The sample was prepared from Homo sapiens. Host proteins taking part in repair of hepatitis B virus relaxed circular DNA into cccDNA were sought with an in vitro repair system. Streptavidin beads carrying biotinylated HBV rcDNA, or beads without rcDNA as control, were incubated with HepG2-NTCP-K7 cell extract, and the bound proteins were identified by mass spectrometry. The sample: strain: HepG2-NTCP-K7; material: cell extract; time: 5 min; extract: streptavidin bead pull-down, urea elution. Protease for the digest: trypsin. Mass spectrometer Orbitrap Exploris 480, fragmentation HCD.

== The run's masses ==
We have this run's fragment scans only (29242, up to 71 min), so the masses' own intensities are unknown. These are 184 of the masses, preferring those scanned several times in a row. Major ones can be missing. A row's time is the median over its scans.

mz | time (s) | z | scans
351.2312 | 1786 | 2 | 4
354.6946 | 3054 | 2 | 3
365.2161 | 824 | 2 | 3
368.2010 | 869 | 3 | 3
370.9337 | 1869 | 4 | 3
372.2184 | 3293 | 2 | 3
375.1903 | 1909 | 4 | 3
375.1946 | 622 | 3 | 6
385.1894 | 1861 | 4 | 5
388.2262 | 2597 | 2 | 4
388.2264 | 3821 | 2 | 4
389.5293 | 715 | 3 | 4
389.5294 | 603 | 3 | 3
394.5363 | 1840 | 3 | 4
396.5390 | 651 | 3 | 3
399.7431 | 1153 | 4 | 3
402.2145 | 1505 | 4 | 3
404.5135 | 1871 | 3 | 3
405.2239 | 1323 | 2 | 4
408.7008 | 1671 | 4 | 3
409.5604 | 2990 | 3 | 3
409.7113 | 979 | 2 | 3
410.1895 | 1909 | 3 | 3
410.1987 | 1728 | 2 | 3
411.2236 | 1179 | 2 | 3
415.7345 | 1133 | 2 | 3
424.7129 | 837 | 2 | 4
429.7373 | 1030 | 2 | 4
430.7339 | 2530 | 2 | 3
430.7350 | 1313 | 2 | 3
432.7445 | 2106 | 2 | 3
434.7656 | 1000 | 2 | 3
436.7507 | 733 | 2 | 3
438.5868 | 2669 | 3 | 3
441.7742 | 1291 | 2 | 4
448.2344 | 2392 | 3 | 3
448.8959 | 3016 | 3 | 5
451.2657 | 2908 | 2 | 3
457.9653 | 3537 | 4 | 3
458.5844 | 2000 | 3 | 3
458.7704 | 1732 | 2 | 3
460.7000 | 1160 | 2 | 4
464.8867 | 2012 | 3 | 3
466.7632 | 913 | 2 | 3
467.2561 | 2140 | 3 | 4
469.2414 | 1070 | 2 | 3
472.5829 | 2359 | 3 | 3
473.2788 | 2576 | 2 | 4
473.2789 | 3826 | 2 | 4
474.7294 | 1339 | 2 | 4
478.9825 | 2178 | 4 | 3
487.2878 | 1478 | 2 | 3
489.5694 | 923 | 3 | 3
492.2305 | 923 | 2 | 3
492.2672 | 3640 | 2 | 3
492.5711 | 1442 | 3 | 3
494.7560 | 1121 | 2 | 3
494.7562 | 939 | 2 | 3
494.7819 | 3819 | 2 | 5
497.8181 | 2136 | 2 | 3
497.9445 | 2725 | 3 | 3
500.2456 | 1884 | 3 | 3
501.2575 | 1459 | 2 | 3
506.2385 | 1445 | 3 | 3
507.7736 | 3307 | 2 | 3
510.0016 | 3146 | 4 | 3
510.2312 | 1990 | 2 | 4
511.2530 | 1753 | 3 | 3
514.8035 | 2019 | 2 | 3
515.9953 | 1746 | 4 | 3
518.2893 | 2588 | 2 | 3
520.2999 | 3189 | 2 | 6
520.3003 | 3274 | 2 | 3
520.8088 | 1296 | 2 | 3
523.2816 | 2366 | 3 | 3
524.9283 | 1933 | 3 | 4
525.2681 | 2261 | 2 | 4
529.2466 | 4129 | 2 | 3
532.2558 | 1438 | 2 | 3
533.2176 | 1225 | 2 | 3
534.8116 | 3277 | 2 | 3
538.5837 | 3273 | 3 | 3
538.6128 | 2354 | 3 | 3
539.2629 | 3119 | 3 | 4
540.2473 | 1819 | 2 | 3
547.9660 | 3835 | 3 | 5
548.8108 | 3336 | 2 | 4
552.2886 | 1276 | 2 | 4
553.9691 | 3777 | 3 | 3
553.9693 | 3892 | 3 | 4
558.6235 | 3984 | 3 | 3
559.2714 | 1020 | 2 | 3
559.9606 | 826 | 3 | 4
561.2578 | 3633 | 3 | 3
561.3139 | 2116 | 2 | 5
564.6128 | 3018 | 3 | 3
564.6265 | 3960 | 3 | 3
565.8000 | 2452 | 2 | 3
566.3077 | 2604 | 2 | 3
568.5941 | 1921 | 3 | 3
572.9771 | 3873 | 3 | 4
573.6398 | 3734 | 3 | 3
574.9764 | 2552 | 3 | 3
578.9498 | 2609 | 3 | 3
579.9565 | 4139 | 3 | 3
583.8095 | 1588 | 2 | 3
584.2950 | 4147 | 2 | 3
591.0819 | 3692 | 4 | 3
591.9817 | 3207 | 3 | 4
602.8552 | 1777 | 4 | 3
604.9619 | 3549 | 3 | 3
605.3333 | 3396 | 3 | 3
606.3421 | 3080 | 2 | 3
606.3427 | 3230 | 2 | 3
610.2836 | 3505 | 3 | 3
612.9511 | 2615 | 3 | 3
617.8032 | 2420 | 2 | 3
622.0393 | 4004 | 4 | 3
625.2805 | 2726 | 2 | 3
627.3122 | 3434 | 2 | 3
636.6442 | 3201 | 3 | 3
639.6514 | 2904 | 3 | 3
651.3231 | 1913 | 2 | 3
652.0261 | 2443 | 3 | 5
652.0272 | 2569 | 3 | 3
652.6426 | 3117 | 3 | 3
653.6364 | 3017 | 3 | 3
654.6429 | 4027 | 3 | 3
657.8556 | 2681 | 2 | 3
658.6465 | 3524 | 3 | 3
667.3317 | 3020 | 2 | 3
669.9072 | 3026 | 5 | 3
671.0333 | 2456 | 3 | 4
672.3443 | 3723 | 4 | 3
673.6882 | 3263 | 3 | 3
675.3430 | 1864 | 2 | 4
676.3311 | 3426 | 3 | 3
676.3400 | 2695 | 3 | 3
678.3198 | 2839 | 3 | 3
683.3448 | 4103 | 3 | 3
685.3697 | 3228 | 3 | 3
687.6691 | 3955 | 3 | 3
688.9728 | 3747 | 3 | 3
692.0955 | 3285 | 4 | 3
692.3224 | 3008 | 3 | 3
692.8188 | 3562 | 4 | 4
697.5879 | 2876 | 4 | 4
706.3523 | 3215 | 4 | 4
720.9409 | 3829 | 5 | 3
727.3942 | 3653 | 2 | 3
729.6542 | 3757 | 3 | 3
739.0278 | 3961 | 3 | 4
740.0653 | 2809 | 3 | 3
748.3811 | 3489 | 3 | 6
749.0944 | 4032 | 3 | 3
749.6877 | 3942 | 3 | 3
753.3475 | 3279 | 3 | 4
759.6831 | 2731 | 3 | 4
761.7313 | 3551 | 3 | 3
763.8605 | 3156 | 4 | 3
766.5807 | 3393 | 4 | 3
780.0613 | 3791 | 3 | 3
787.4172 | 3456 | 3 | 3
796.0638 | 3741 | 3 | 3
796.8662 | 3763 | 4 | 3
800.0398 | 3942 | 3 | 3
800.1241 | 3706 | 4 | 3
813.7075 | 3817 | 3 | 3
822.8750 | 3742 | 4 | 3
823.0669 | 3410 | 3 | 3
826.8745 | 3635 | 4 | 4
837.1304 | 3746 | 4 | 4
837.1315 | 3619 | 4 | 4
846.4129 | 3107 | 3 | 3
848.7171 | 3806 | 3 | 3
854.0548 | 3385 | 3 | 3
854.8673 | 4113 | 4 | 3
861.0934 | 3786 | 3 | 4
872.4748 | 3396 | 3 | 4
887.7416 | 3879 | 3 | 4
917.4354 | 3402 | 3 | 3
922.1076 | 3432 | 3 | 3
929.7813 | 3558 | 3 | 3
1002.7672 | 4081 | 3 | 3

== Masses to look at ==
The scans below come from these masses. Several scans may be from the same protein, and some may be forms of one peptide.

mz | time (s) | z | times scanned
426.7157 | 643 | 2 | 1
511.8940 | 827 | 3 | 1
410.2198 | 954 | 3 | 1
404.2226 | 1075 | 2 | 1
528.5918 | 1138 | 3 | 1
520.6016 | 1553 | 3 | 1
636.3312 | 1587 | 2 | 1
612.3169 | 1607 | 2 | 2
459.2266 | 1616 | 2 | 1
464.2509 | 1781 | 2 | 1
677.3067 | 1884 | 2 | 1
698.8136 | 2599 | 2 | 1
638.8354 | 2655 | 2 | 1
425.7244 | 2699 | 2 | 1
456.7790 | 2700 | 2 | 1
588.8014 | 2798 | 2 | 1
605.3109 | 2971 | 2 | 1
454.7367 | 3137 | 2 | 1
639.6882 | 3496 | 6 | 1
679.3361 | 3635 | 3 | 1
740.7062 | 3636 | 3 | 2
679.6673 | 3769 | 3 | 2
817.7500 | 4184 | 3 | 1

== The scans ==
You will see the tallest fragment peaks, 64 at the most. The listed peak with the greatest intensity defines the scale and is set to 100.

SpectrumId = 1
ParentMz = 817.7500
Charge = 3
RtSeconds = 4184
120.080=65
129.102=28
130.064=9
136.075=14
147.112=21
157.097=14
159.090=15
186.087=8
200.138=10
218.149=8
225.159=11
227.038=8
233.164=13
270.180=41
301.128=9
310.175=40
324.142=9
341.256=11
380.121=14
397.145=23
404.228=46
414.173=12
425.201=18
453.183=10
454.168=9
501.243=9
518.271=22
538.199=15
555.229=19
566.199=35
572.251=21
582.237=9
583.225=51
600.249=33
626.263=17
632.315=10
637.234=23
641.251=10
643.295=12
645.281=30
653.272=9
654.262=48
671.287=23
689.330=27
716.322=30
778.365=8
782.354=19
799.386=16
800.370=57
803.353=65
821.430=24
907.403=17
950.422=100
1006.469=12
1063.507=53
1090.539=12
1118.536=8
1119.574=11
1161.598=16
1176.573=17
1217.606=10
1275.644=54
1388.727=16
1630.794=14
Peak assignments: 147.112 = y1, 310.175 = y2, 425.201 = y3, 645.281 = y5, 716.322 = y6, 803.353 = y7, 950.422 = y8, 1063.507 = y9, 1630.794 = y15, 157.097 = b2, 270.180 = b3, 821.430 = b7, 1161.598 = b11, 1275.644 = b12, 1388.727 = b13, 129.102 = a2, 186.087 = int AN, 324.142 = int WH, 120.080 = immonium F, 136.075 = immonium Y, 159.090 = immonium W
Proposed peptide: VGLVEWHPTAANILFSAGYDYK, firm
Source protein: Coronin-2A (CORO2A, Q92828)

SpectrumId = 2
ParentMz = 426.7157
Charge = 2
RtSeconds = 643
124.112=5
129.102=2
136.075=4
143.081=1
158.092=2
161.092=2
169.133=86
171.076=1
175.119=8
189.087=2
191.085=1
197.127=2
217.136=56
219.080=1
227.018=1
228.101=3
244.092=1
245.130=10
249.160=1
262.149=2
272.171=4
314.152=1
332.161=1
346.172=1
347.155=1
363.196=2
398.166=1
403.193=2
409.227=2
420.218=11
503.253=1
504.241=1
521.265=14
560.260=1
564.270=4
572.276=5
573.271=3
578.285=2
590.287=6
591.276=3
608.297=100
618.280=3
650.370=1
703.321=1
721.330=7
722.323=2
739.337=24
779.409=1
Peak assignments: 175.119 = y1, 262.149 = y2, 363.196 = y3, 420.218 = y4, 521.265 = y5, 608.297 = y6, 739.337 = y7, 245.130 = b2, 332.161 = b3, 591.276 = b6, 158.092 = y1-NH3, 346.172 = y3-NH3, 403.193 = y4-NH3, 503.253 = y5-H2O, 504.241 = y5-NH3, 590.287 = y6-H2O, 721.330 = y7-H2O, 314.152 = b3-H2O, 573.271 = b6-H2O, 217.136 = a2, 161.092 = int ST-CO, 171.076 = int ST-H2O, 189.087 = int ST, 191.085 = int MS-CO, 219.080 = int MS, 347.155 = int STGT
Proposed peptide: LMSTGTSR, firm
Source protein: Coronin-2A (CORO2A, Q92828)

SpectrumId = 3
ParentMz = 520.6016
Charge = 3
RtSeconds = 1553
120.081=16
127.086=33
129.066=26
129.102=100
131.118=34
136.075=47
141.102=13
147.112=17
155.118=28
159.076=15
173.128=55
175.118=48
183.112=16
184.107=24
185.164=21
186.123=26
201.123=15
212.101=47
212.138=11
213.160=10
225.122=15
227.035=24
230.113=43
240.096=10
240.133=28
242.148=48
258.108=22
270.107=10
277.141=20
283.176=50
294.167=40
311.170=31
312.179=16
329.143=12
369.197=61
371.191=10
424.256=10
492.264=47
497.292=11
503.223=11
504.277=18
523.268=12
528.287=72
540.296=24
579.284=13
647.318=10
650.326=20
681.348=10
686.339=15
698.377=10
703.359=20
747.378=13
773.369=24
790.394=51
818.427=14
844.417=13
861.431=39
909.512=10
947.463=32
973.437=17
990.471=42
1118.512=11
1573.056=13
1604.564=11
Peak assignments: 175.118 = y1, 312.179 = y2, 369.197 = y3, 540.296 = y4, 703.359 = y5, 790.394 = y6, 861.431 = y7, 990.471 = y8, 129.066 = b2, 230.113 = b3, 294.167 = y2-H2O, 523.268 = y4-NH3, 686.339 = y5-NH3, 773.369 = y6-NH3, 973.437 = y8-NH3, 212.101 = b3-H2O, 311.170 = b4-H2O, 424.256 = b5-H2O, 681.348 = b7-H2O, 329.143 = int QEA, 371.191 = int LQE, 136.075 = immonium Y
Proposed peptide: AGTVLQEASYK[+43.0058]GHR, good
Source protein: Coronin-2A (CORO2A, Q92828)

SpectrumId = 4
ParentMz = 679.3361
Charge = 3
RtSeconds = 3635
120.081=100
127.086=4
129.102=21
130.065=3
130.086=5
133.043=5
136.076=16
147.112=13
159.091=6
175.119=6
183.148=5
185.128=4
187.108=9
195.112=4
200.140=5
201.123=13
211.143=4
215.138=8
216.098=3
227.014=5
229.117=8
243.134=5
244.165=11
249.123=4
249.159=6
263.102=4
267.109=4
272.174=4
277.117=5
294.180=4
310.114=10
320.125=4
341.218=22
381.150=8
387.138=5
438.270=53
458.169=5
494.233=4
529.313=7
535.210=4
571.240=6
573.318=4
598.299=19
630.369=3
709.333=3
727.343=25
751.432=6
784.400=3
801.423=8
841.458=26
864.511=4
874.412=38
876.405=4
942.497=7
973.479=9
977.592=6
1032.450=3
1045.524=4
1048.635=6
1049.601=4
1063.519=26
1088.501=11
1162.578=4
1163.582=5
Peak assignments: 147.112 = y1, 244.165 = y2, 341.218 = y3, 438.270 = y4, 598.299 = y5, 727.343 = y6, 874.412 = y7, 973.479 = y8, 1088.501 = y9, 529.313 = b4, 801.423 = b7, 1063.519 = b9, 1162.578 = b10, 129.102 = y1-H2O, 130.086 = y1-NH3, 709.333 = y6-H2O, 784.400 = b7-NH3, 195.112 = int PP, 215.138 = int LT, 216.098 = int TN, 249.123 = int FE-CO, 263.102 = int FD, 277.117 = int FE, 320.125 = int GFD, 120.081 = immonium F, 133.043 = immonium C(cam), 159.091 = immonium W, 1163.582 = b10 isotope
Proposed peptide: KTWLTNGFDVFEC[+57.0215]PPPK, firm
Source protein: Coronin-2A (CORO2A, Q92828)

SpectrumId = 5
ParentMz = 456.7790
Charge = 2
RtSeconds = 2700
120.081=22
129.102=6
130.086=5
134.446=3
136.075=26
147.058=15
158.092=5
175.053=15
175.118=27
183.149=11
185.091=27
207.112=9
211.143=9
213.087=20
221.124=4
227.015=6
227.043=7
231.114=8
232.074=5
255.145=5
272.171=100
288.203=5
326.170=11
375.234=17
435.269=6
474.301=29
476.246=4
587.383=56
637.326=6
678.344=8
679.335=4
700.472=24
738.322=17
Peak assignments: 175.118 = y1, 288.203 = y2, 375.234 = y3, 474.301 = y4, 587.383 = y5, 700.472 = y6, 213.087 = b2, 326.170 = b3, 158.092 = y1-NH3, 185.091 = a2, 183.149 = int PI-CO, 211.143 = int PI
Proposed peptide: DPILVSLR, firm
Source protein: Coronin-2A (CORO2A, Q92828) (or a close relative)

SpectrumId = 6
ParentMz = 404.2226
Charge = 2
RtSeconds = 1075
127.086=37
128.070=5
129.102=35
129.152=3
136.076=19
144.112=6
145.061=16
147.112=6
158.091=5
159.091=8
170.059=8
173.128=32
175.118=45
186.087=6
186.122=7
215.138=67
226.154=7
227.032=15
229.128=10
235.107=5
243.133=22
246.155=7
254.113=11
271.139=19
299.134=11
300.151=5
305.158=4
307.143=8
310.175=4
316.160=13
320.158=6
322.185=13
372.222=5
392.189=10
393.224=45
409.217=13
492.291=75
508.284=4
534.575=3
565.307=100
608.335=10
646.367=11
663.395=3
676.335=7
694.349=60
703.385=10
Peak assignments: 175.118 = y1, 246.155 = y2, 409.217 = y3, 508.284 = y4, 565.307 = y5, 694.349 = y6, 243.133 = b2, 300.151 = b3, 158.091 = y1-NH3, 229.128 = y2-NH3, 392.189 = y3-NH3, 676.335 = y6-H2O, 215.138 = a2, 235.107 = int YA, 320.158 = int GVY, 136.076 = immonium Y
Proposed peptide: IEGVYAR, firm
Source protein: Large ribosomal subunit protein eL33 (RPL35A, P18077)

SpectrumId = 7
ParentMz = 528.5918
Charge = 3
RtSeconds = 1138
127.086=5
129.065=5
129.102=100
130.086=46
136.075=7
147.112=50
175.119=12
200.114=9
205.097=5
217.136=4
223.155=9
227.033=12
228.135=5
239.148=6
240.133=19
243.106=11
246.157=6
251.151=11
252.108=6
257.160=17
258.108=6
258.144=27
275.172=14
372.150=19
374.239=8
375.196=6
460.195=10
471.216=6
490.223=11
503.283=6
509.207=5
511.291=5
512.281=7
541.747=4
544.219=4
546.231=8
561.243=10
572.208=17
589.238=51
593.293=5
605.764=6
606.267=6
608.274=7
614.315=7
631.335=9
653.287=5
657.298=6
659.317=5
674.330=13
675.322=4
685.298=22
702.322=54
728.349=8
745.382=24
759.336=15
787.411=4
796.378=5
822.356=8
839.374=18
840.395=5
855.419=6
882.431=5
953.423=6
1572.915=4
Peak assignments: 147.112 = y1, 275.172 = y2, 374.239 = y3, 503.283 = y4, 631.335 = y5, 745.382 = y6, 882.431 = y7, 200.114 = b1, 460.195 = b3, 589.238 = b4, 702.322 = b5, 839.374 = b6, 953.423 = b7, 605.764 = b9(2+), 129.102 = y1-H2O, 130.086 = y1-NH3, 257.160 = y2-H2O, 258.144 = y2-NH3, 614.315 = y5-NH3, 728.349 = y6-NH3, 572.208 = b4-NH3, 685.298 = b5-NH3, 822.356 = b6-NH3, 561.243 = a4, 674.330 = a5, 223.155 = int LH-CO, 228.135 = int VQ, 243.106 = int NQ, 251.151 = int LH, 252.108 = int HN, 258.108 = int QE, 372.150 = int NQE, 471.216 = int NQEV, 509.207 = int HNQE, 606.267 = b9(2+) isotope
Proposed peptide: [+43.0058]-RMEELHNQEVQK, good
Source protein: Non-POU domain-containing octamer-binding protein (NONO, Q15233)

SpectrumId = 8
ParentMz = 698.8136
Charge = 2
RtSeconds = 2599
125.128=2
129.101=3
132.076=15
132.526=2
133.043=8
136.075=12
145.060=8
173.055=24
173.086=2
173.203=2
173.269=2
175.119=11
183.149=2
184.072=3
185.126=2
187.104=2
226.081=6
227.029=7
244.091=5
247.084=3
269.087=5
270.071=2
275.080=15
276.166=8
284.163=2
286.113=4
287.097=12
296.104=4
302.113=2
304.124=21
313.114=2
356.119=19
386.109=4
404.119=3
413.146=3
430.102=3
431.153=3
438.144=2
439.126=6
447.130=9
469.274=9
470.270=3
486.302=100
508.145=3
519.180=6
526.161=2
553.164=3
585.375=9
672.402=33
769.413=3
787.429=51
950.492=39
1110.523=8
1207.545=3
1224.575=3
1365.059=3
Peak assignments: 175.119 = y1, 276.166 = y2, 486.302 = y4, 585.375 = y5, 672.402 = y6, 787.429 = y7, 950.492 = y8, 1110.523 = y9, 1224.575 = y10, 173.055 = b1, 287.097 = b2, 447.130 = b3, 469.274 = y4-NH3, 769.413 = y7-H2O, 1207.545 = y10-NH3, 269.087 = b2-H2O, 270.071 = b2-NH3, 430.102 = b3-NH3, 145.060 = a1, 247.084 = int NC[+57.0215]-CO, 275.080 = int NC[+57.0215], 438.144 = int NC[+57.0215]Y, 439.126 = int C[+57.0215]YD, 526.161 = int C[+57.0215]YDS, 133.043 = immonium C(cam), 136.075 = immonium Y
Proposed peptide: [+43.0058]-ENC[+57.0215]YDSVPITR, good
Source protein: Coronin-2A (CORO2A, Q92828)

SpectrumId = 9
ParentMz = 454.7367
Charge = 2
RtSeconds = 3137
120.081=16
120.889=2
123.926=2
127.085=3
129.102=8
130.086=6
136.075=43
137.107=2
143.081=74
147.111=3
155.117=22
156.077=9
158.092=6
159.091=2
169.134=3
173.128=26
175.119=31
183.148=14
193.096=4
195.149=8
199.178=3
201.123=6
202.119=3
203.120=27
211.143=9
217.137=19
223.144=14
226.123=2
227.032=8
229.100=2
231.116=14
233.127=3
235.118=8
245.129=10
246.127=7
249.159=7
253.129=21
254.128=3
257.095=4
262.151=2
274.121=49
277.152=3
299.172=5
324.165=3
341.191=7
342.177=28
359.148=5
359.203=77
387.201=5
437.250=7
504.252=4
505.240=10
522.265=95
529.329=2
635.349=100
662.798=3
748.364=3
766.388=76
Peak assignments: 175.119 = y1, 262.151 = y2, 359.203 = y3, 522.265 = y4, 635.349 = y5, 766.388 = y6, 143.081 = b1, 274.121 = b2, 387.201 = b3, 158.092 = y1-NH3, 341.191 = y3-H2O, 342.177 = y3-NH3, 504.252 = y4-H2O, 505.240 = y4-NH3, 246.127 = a2, 249.159 = int LY-CO, 277.152 = int LY, 136.075 = immonium Y
Proposed peptide: [+43.0058]-VMLYPSR, good
Source protein: Large ribosomal subunit protein eL33 (RPL35A, P18077)

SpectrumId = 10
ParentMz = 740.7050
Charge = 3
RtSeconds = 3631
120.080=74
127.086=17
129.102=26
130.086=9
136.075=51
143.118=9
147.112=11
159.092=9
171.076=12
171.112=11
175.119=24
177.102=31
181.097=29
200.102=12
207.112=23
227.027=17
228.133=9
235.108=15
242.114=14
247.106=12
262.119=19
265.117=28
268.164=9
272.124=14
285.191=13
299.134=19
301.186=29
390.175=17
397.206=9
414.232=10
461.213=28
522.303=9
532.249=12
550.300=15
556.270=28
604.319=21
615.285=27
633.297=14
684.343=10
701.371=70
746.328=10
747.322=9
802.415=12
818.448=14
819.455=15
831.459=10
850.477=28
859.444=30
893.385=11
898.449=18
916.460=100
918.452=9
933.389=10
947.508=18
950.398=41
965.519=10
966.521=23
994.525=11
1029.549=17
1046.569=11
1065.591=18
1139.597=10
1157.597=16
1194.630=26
Peak assignments: 175.119 = y1, 604.319 = y5, 701.371 = y6, 802.415 = y7, 859.444 = y8, 916.460 = y9, 1029.549 = y10, 1157.597 = y12, 262.119 = b2, 390.175 = b3, 461.213 = b4, 532.249 = b5, 633.297 = b6, 893.385 = b8, 950.398 = b9, 684.343 = y6-NH3, 898.449 = y9-H2O, 1139.597 = y12-H2O, 615.285 = b6-H2O, 746.328 = b7-H2O, 747.322 = b7-NH3, 177.102 = a1, 143.118 = int GI-CO, 171.112 = int GI, 200.102 = int QA, 228.133 = int GIG, 120.080 = immonium F
Proposed peptide: [+57.0215]-FGQAATMEGIGAIGGTPPAFNR, tentative
Source protein: Non-POU domain-containing octamer-binding protein (NONO, Q15233), if the peptide is right

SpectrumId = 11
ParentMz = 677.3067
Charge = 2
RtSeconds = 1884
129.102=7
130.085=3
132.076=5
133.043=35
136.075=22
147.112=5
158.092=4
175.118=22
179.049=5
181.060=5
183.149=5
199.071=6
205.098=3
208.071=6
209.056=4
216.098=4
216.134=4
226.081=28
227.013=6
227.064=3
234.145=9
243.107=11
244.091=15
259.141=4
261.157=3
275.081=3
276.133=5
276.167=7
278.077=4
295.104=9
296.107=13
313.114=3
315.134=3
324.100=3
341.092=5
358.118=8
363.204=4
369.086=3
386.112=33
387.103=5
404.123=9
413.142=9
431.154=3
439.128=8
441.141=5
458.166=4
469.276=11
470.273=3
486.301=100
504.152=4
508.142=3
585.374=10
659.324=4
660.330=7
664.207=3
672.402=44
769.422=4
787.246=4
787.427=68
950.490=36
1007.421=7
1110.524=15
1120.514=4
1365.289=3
Against scan 8, this peptide measures about 43.01 Da lighter. The peaks in common include that scan's y1, y2, y4, y5, y6, y7, y8 and y9. Moved by the same mass: scan 8's b2 to 244.091, b3 to 404.123.
Peak assignments: 175.118 = y1, 276.167 = y2, 486.301 = y4, 585.374 = y5, 672.402 = y6, 787.427 = y7, 950.490 = y8, 1110.524 = y9, 244.091 = b2, 404.123 = b3, 158.092 = y1-NH3, 259.141 = y2-NH3, 469.276 = y4-NH3, 769.422 = y7-H2O, 226.081 = b2-H2O, 227.064 = b2-NH3, 386.112 = b3-H2O, 664.207 = b5-H2O, 216.098 = a2, 275.081 = int NC[+57.0215], 296.107 = int C[+57.0215]Y-CO, 324.100 = int C[+57.0215]Y, 439.128 = int C[+57.0215]YD, 133.043 = immonium C(cam), 136.075 = immonium Y
Proposed peptide: ENC[+57.0215]YDSVPITR, firm
Source protein: Coronin-2A (CORO2A, Q92828)

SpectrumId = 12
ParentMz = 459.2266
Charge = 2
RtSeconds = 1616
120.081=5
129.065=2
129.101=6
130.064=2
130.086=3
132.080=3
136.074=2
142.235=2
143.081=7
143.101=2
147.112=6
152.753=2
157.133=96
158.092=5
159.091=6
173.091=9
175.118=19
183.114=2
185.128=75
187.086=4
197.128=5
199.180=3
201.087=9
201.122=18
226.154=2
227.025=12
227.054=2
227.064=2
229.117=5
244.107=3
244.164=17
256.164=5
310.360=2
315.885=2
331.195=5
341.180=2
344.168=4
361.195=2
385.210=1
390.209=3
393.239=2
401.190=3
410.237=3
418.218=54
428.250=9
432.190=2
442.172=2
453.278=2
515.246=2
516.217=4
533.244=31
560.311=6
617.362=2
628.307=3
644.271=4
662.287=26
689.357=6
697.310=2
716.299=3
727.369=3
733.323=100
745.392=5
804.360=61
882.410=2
Peak assignments: 175.118 = y1, 361.195 = y2, 418.218 = y3, 533.244 = y4, 662.287 = y5, 733.323 = y6, 804.360 = y7, 185.128 = b2, 256.164 = b3, 385.210 = b4, 158.092 = y1-NH3, 344.168 = y2-NH3, 401.190 = y3-NH3, 516.217 = y4-NH3, 644.271 = y5-H2O, 716.299 = y6-NH3, 157.133 = a2, 143.081 = int AA, 173.091 = int AE-CO, 201.087 = int AE, 244.107 = int GW, 159.091 = immonium W
Proposed peptide: LAAEDGWR, firm
Source protein: Coronin-2A (CORO2A, Q92828)

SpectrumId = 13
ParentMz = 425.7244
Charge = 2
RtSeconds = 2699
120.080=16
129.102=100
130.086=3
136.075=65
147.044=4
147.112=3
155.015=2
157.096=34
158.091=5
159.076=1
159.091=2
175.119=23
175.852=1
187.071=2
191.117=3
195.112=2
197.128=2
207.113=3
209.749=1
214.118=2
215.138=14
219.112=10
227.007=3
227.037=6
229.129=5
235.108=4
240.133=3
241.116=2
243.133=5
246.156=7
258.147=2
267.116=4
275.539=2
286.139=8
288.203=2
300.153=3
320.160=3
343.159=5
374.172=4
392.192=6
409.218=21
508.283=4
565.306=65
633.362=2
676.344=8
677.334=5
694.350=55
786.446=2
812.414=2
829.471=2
Against scan 6, the neutral mass is about 43.00 Da heavier. The peaks in common include scan 6's y1, y2, y3, y4, y5 and y6. Moved by the same mass: scan 6's b2 to 286.139, b3 to 343.159.
Peak assignments: 175.119 = y1, 246.156 = y2, 409.218 = y3, 508.283 = y4, 565.306 = y5, 694.350 = y6, 157.096 = b1, 286.139 = b2, 343.159 = b3, 158.091 = y1-NH3, 229.129 = y2-NH3, 392.192 = y3-NH3, 676.344 = y6-H2O, 129.102 = a1, 258.147 = a2, 159.076 = int EG-CO, 187.071 = int EG, 207.113 = int YA-CO, 235.108 = int YA, 320.160 = int GVY, 136.075 = immonium Y
Proposed peptide: [+43.0058]-IEGVYAR, good
Source protein: Large ribosomal subunit protein eL33 (RPL35A, P18077)

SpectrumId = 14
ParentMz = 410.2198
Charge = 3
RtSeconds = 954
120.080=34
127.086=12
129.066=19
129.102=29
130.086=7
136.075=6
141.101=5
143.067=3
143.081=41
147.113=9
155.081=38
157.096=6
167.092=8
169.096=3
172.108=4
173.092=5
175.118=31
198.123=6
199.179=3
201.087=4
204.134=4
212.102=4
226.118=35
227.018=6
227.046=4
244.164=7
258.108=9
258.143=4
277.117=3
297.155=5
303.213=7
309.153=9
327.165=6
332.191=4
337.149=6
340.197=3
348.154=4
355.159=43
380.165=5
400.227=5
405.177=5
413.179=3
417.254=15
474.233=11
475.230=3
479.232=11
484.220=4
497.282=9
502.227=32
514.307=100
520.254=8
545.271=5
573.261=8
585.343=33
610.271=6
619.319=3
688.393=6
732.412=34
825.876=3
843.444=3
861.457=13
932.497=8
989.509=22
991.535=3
Peak assignments: 175.118 = y1, 303.213 = y2, 417.254 = y3, 514.307 = y4, 585.343 = y5, 732.412 = y6, 861.457 = y7, 932.497 = y8, 989.509 = y9, 143.081 = b2, 297.155 = b4, 400.227 = y3-NH3, 497.282 = y4-NH3, 843.444 = y7-H2O, 127.086 = int PG-CO, 129.066 = int GA, 141.101 = int AP-CO, 155.081 = int PG, 169.096 = int AP, 173.092 = int AE-CO, 201.087 = int AE, 212.102 = int PN, 226.118 = int APG, 258.108 = int GAE, 277.117 = int EF, 340.197 = int PNK, 348.154 = int AEF, 355.159 = int PGAE, 405.177 = int GAEF, 502.227 = int PGAEF, 573.261 = int PGAEFA, 120.080 = immonium F
Proposed peptide: AAPGAEFAPNKR, firm
Source protein: Non-POU domain-containing octamer-binding protein (NONO, Q15233)

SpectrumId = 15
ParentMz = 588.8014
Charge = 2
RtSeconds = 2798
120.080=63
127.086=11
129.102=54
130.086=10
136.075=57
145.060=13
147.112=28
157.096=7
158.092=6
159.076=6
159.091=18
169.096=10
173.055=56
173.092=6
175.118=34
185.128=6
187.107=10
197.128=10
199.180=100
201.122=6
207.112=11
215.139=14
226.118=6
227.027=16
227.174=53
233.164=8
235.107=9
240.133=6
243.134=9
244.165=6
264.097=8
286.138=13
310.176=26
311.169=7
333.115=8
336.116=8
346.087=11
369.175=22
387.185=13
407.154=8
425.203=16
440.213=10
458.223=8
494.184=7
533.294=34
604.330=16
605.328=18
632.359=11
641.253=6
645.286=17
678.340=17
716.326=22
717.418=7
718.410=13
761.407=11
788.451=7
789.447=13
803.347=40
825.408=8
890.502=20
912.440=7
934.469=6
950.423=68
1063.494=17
Compared with scan 1, the neutral mass is about 1274.64 Da lighter. Recurring here: that scan's y1, y2, y3, y5, y6, y7, y8 and y9.
Peak assignments: 147.112 = y1, 310.176 = y2, 425.203 = y3, 645.286 = y5, 716.326 = y6, 803.347 = y7, 950.423 = y8, 1063.494 = y9, 227.174 = b2, 129.102 = y1-H2O, 130.086 = y1-NH3, 199.180 = a2, 159.076 = int SA, 207.112 = int FS-CO, 235.107 = int FS, 336.116 = int GYD, 407.154 = int AGYD, 120.080 = immonium F, 136.075 = immonium Y
Proposed peptide: ILFSAGYDYK, firm
Source protein: Coronin-2A (CORO2A, Q92828) (or a close relative)

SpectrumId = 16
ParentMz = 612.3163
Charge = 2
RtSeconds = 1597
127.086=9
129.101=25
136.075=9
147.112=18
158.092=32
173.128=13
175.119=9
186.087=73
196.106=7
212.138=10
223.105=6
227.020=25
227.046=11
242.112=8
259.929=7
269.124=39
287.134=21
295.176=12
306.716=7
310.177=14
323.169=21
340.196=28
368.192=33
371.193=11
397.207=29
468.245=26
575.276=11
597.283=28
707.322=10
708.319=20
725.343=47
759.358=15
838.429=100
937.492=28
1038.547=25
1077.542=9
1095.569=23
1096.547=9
Peak assignments: 147.112 = y1, 310.177 = y2, 397.207 = y3, 468.245 = y4, 597.283 = y5, 725.343 = y6, 838.429 = y7, 937.492 = y8, 1038.547 = y9, 1095.569 = y10, 186.087 = b2, 287.134 = b3, 129.101 = y1-H2O, 708.319 = y6-NH3, 269.124 = b3-H2O, 368.192 = b4-H2O, 158.092 = a2, 371.193 = int LQE, 136.075 = immonium Y
Proposed peptide: [+57.0215]-AGTVLQEASYK, good
Source protein: Coronin-2A (CORO2A, Q92828)

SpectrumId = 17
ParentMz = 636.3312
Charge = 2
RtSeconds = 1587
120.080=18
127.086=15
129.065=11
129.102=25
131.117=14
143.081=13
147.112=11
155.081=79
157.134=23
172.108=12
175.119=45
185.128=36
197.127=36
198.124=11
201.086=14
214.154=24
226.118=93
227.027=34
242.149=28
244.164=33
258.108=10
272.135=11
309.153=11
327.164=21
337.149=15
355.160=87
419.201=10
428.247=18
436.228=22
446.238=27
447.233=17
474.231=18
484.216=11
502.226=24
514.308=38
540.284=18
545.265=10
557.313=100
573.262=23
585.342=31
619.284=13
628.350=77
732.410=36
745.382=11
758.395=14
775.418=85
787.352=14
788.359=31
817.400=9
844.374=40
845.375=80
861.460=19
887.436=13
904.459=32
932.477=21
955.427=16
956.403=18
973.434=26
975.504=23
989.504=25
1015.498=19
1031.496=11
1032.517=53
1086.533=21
Against scan 14, this peptide measures about 43.01 Da heavier. Recurring here: scan 14's b2 and y1. Moved by the same mass: that scan's y4 to 557.313, y5 to 628.350, y6 to 775.418, y7 to 904.459, y8 to 975.504.
Peak assignments: 175.119 = y1, 557.313 = y4, 628.350 = y5, 775.418 = y6, 904.459 = y7, 975.504 = y8, 1032.517 = y9, 143.081 = b2, 540.284 = y4-NH3, 758.395 = y6-NH3, 887.436 = y7-NH3, 1015.498 = y9-NH3, 226.118 = int APG, 258.108 = int GAE, 355.160 = int PGAE, 502.226 = int PGAEF, 573.262 = int PGAEFA, 120.080 = immonium F
Proposed peptide: AAPGAEFAPNK[+43.0058]R, good
Source protein: Non-POU domain-containing octamer-binding protein (NONO, Q15233)

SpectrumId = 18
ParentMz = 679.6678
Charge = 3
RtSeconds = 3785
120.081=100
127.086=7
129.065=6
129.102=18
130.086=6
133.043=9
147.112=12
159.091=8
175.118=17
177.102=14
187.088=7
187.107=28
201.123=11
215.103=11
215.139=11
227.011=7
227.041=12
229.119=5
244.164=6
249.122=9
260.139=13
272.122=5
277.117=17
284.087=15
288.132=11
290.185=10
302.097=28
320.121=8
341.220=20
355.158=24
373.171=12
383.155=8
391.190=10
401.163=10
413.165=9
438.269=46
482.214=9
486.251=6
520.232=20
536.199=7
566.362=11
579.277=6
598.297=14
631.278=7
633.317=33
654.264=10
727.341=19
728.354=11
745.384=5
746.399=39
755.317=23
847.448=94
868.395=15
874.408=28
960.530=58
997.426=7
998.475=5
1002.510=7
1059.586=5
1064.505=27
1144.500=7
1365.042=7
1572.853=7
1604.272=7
Relative to scan 4, the neutral mass is about 1.00 Da heavier. The peaks in common include that scan's y1, y2, y3, y4, y5, y6 and y7. Shifted by that mass: scan 4's b9 to 1064.505.
Peak assignments: 147.112 = y1, 244.164 = y2, 341.220 = y3, 438.269 = y4, 598.297 = y5, 727.341 = y6, 874.408 = y7, 745.384 = b6, 1064.505 = b9, 129.102 = y1-H2O, 130.086 = y1-NH3, 728.354 = b6-NH3, 320.121 = int N[+0.9840]GF, 120.081 = immonium F, 133.043 = immonium C(cam), 159.091 = immonium W
Proposed peptide: KTWLTN[+0.9840]GFDVFEC[+57.0215]PPPK, fair
Source protein: Coronin-2A (CORO2A, Q92828), if the peptide is right

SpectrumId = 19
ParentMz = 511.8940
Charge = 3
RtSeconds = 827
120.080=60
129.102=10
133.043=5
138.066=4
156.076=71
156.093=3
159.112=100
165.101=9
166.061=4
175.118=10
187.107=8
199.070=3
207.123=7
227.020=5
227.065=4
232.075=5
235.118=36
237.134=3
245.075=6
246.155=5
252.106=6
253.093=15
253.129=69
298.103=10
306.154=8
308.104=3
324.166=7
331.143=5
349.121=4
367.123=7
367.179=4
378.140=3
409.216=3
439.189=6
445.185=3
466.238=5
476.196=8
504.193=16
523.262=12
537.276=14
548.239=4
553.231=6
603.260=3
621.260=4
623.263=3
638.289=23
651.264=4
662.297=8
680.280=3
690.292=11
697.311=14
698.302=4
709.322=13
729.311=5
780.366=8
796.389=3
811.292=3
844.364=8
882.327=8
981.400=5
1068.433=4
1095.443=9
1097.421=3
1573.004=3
Peak assignments: 156.076 = y1, 253.129 = y2, 466.238 = y4, 537.276 = y5, 697.311 = y6, 844.364 = y7, 548.239 = y9(2+), 187.107 = b2, 324.166 = b3, 439.189 = b4, 553.231 = b5, 690.292 = b6, 1068.433 = b9, 138.066 = y1-H2O, 235.118 = y2-H2O, 680.280 = y6-NH3, 306.154 = b3-H2O, 159.112 = a2, 662.297 = a6, 232.075 = int C[+57.0215]A, 237.134 = int VH, 252.106 = int NH, 253.093 = int HD, 308.104 = int FC[+57.0215], 331.143 = int C[+57.0215]AV, 445.185 = int C[+57.0215]AVN, 504.193 = int HDNH, 120.080 = immonium F, 133.043 = immonium C(cam)
Proposed peptide: SVHDNHFC[+57.0215]AVNPH, firm
Source protein: Coronin-2A (CORO2A, Q92828)

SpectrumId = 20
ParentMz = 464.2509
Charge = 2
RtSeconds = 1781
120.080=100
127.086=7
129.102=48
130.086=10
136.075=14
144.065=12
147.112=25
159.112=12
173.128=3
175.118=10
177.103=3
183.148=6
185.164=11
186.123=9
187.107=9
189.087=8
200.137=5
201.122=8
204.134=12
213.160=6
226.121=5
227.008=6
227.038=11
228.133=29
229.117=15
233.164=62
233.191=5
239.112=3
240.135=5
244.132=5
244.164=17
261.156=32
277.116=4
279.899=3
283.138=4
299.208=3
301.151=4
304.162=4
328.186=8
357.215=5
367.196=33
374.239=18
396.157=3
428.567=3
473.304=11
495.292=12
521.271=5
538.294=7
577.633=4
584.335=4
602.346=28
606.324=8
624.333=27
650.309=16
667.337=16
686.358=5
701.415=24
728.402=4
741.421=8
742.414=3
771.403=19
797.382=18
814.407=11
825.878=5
Peak assignments: 147.112 = y1, 204.134 = y2, 367.196 = y3, 495.292 = y4, 624.333 = y5, 771.403 = y6, 304.162 = b2, 130.086 = y1-NH3, 186.123 = y2-H2O, 187.107 = y2-NH3, 606.324 = y5-H2O, 129.102 = a1, 120.080 = immonium F, 136.075 = immonium Y
Proposed peptide: [+43.0058]-LFEKYGK, tentative / LFEK[+43.0058]YGK, speculative
Source protein: Non-POU domain-containing octamer-binding protein (NONO, Q15233)

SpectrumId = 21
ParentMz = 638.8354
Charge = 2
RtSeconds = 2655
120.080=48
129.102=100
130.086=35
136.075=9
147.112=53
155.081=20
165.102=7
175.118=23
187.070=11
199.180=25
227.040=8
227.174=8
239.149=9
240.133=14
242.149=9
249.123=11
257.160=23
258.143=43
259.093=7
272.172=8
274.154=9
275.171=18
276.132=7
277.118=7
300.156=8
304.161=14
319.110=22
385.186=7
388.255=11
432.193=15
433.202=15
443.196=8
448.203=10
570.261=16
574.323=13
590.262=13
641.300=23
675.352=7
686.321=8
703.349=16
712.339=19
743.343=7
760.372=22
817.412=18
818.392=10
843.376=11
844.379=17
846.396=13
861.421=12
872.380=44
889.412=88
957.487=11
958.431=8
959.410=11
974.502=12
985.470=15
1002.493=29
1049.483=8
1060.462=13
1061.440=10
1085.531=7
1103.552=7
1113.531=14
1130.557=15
Peak assignments: 147.112 = y1, 275.171 = y2, 388.255 = y3, 574.323 = y5, 443.196 = b3, 590.262 = b4, 703.349 = b5, 760.372 = b6, 889.412 = b7, 1002.493 = b8, 1130.557 = b9, 129.102 = y1-H2O, 130.086 = y1-NH3, 257.160 = y2-H2O, 258.143 = y2-NH3, 686.321 = b5-NH3, 743.343 = b6-NH3, 872.380 = b7-NH3, 985.470 = b8-NH3, 1113.531 = b9-NH3, 675.352 = a5, 861.421 = a7, 974.502 = a8, 187.070 = int GE, 242.149 = int LQ, 249.123 = int EF-CO, 277.118 = int EF, 300.156 = int LGE, 120.080 = immonium F
Proposed peptide: [+43.0058]-RNEFLGELQK, fair
Source protein: Septin-11 (SEPTIN11, Q9NVA2) (or a close relative), if the peptide is right

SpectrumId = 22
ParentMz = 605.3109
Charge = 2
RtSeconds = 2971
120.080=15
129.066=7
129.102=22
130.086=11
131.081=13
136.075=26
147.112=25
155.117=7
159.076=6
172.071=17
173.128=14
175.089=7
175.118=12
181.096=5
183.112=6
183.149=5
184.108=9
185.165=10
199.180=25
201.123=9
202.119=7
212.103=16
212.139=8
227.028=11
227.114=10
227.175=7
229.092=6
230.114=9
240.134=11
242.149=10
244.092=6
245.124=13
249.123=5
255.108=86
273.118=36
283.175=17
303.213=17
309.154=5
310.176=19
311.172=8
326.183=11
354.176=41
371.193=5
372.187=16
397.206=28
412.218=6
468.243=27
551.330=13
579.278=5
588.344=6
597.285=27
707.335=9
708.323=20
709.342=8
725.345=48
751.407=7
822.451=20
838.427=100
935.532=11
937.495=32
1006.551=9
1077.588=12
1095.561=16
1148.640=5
Against scan 16, the neutral mass is about 14.01 Da lighter. The peaks in common include that scan's y2, y3, y4, y5, y6, y7, y8 and y10. Moved by the same mass: scan 16's b2 to 172.071, b3 to 273.118.
Peak assignments: 147.112 = y1, 310.176 = y2, 397.206 = y3, 468.243 = y4, 597.285 = y5, 725.345 = y6, 838.427 = y7, 937.495 = y8, 1095.561 = y10, 172.071 = b2, 273.118 = b3, 372.187 = b4, 129.102 = y1-H2O, 130.086 = y1-NH3, 579.278 = y5-H2O, 707.335 = y6-H2O, 708.323 = y6-NH3, 255.108 = b3-H2O, 354.176 = b4-H2O, 245.124 = a3, 131.081 = int GT-CO, 159.076 = int GT, 173.128 = int TV-CO, 183.112 = int TV-H2O, 201.123 = int TV, 242.149 = int LQ, 371.193 = int LQE, 136.075 = immonium Y
Proposed peptide: [+43.0058]-AGTVLQEASYK, good
Source protein: Coronin-2A (CORO2A, Q92828)

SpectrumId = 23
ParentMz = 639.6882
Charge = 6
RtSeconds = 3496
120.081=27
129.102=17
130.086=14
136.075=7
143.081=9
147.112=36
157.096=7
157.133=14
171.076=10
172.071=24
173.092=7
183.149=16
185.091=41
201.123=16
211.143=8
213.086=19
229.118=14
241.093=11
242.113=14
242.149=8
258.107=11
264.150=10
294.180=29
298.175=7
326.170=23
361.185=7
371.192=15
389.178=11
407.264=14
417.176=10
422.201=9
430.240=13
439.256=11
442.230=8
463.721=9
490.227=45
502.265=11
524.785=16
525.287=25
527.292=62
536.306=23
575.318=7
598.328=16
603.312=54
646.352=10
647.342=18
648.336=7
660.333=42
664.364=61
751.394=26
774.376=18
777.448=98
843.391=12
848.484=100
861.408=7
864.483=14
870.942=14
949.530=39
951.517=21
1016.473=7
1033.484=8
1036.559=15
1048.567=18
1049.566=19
Peak assignments: 430.240 = y4, 527.292 = y5, 264.150 = y5(2+), 598.328 = y6, 870.942 = y16(2+), 213.086 = b2, 326.170 = b3, 439.256 = b4, 185.091 = a2, 298.175 = a3, 120.081 = immonium F
Proposed peptide: DPILVSLRPGSELLRPHPLPAERPIFNSMAPASPR isolated at M+2, tentative
Source protein: Coronin-2A (CORO2A, Q92828), if the peptide is right

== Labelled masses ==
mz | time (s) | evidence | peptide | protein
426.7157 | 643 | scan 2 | LMSTGTSR | CORO2A
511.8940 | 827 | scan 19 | SVHDNHFC[+57.0215]AVNPH | CORO2A
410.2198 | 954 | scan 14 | AAPGAEFAPNKR | NONO
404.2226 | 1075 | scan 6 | IEGVYAR | RPL35A
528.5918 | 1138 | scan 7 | [+43.0058]-RMEELHNQEVQK | NONO
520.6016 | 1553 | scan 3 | AGTVLQEASYK[+43.0058]GHR | CORO2A
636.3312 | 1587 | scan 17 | AAPGAEFAPNK[+43.0058]R | NONO
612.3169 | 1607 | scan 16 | [+57.0215]-AGTVLQEASYK | CORO2A
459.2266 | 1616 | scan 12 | LAAEDGWR | CORO2A
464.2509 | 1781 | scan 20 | [+43.0058]-LFEKYGK (site uncertain) | NONO
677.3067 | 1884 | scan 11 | ENC[+57.0215]YDSVPITR | CORO2A
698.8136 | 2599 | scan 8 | [+43.0058]-ENC[+57.0215]YDSVPITR | CORO2A
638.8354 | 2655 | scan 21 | [+43.0058]-RNEFLGELQK (uncertain) | SEPTIN11 (or a close relative), if the peptide is right
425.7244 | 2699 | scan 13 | [+43.0058]-IEGVYAR | RPL35A
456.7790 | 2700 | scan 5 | DPILVSLR | CORO2A (or a close relative)
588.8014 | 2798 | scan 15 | ILFSAGYDYK | CORO2A (or a close relative)
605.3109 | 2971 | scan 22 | [+43.0058]-AGTVLQEASYK | CORO2A
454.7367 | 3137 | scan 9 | [+43.0058]-VMLYPSR | RPL35A
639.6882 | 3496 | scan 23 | DPILVSLRPGSELLRPHPLPAERPIFNSMAPASPR isolated at M+2 (uncertain) | CORO2A, if the peptide is right
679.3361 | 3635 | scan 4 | KTWLTNGFDVFEC[+57.0215]PPPK | CORO2A
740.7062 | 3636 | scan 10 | [+57.0215]-FGQAATMEGIGAIGGTPPAFNR (only a guess) | NONO, if the peptide is right
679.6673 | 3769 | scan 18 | KTWLTN[+0.9840]GFDVFEC[+57.0215]PPPK (uncertain) | CORO2A, if the peptide is right
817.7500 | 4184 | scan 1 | VGLVEWHPTAANILFSAGYDYK | CORO2A

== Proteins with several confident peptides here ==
- Scans 1, 2, 3, 4, 5, 8, 11, 12, 15, 16, 19 and 22: 10 peptides of Coronin-2A (CORO2A, Q92828). These scans cover residues 23-46, 135-156, 211-224, 237-244, 391-398, 433-440 and 462-478 of its 525 residues. 2 of the peptides could also come from a close relative. Scans 18 and 23 may belong here too.
- Scans 6, 9 and 13: 2 peptides of Large ribosomal subunit protein eL33 (RPL35A, P18077). These scans cover residues 30-36 and 103-109 of its 110 residues.
- Scans 7, 14, 17 and 20: 3 peptides of Non-POU domain-containing octamer-binding protein (NONO, Q15233). These scans cover residues 93-99, 325-336 and 457-468 of its 471 residues. Scan 10 may belong here too.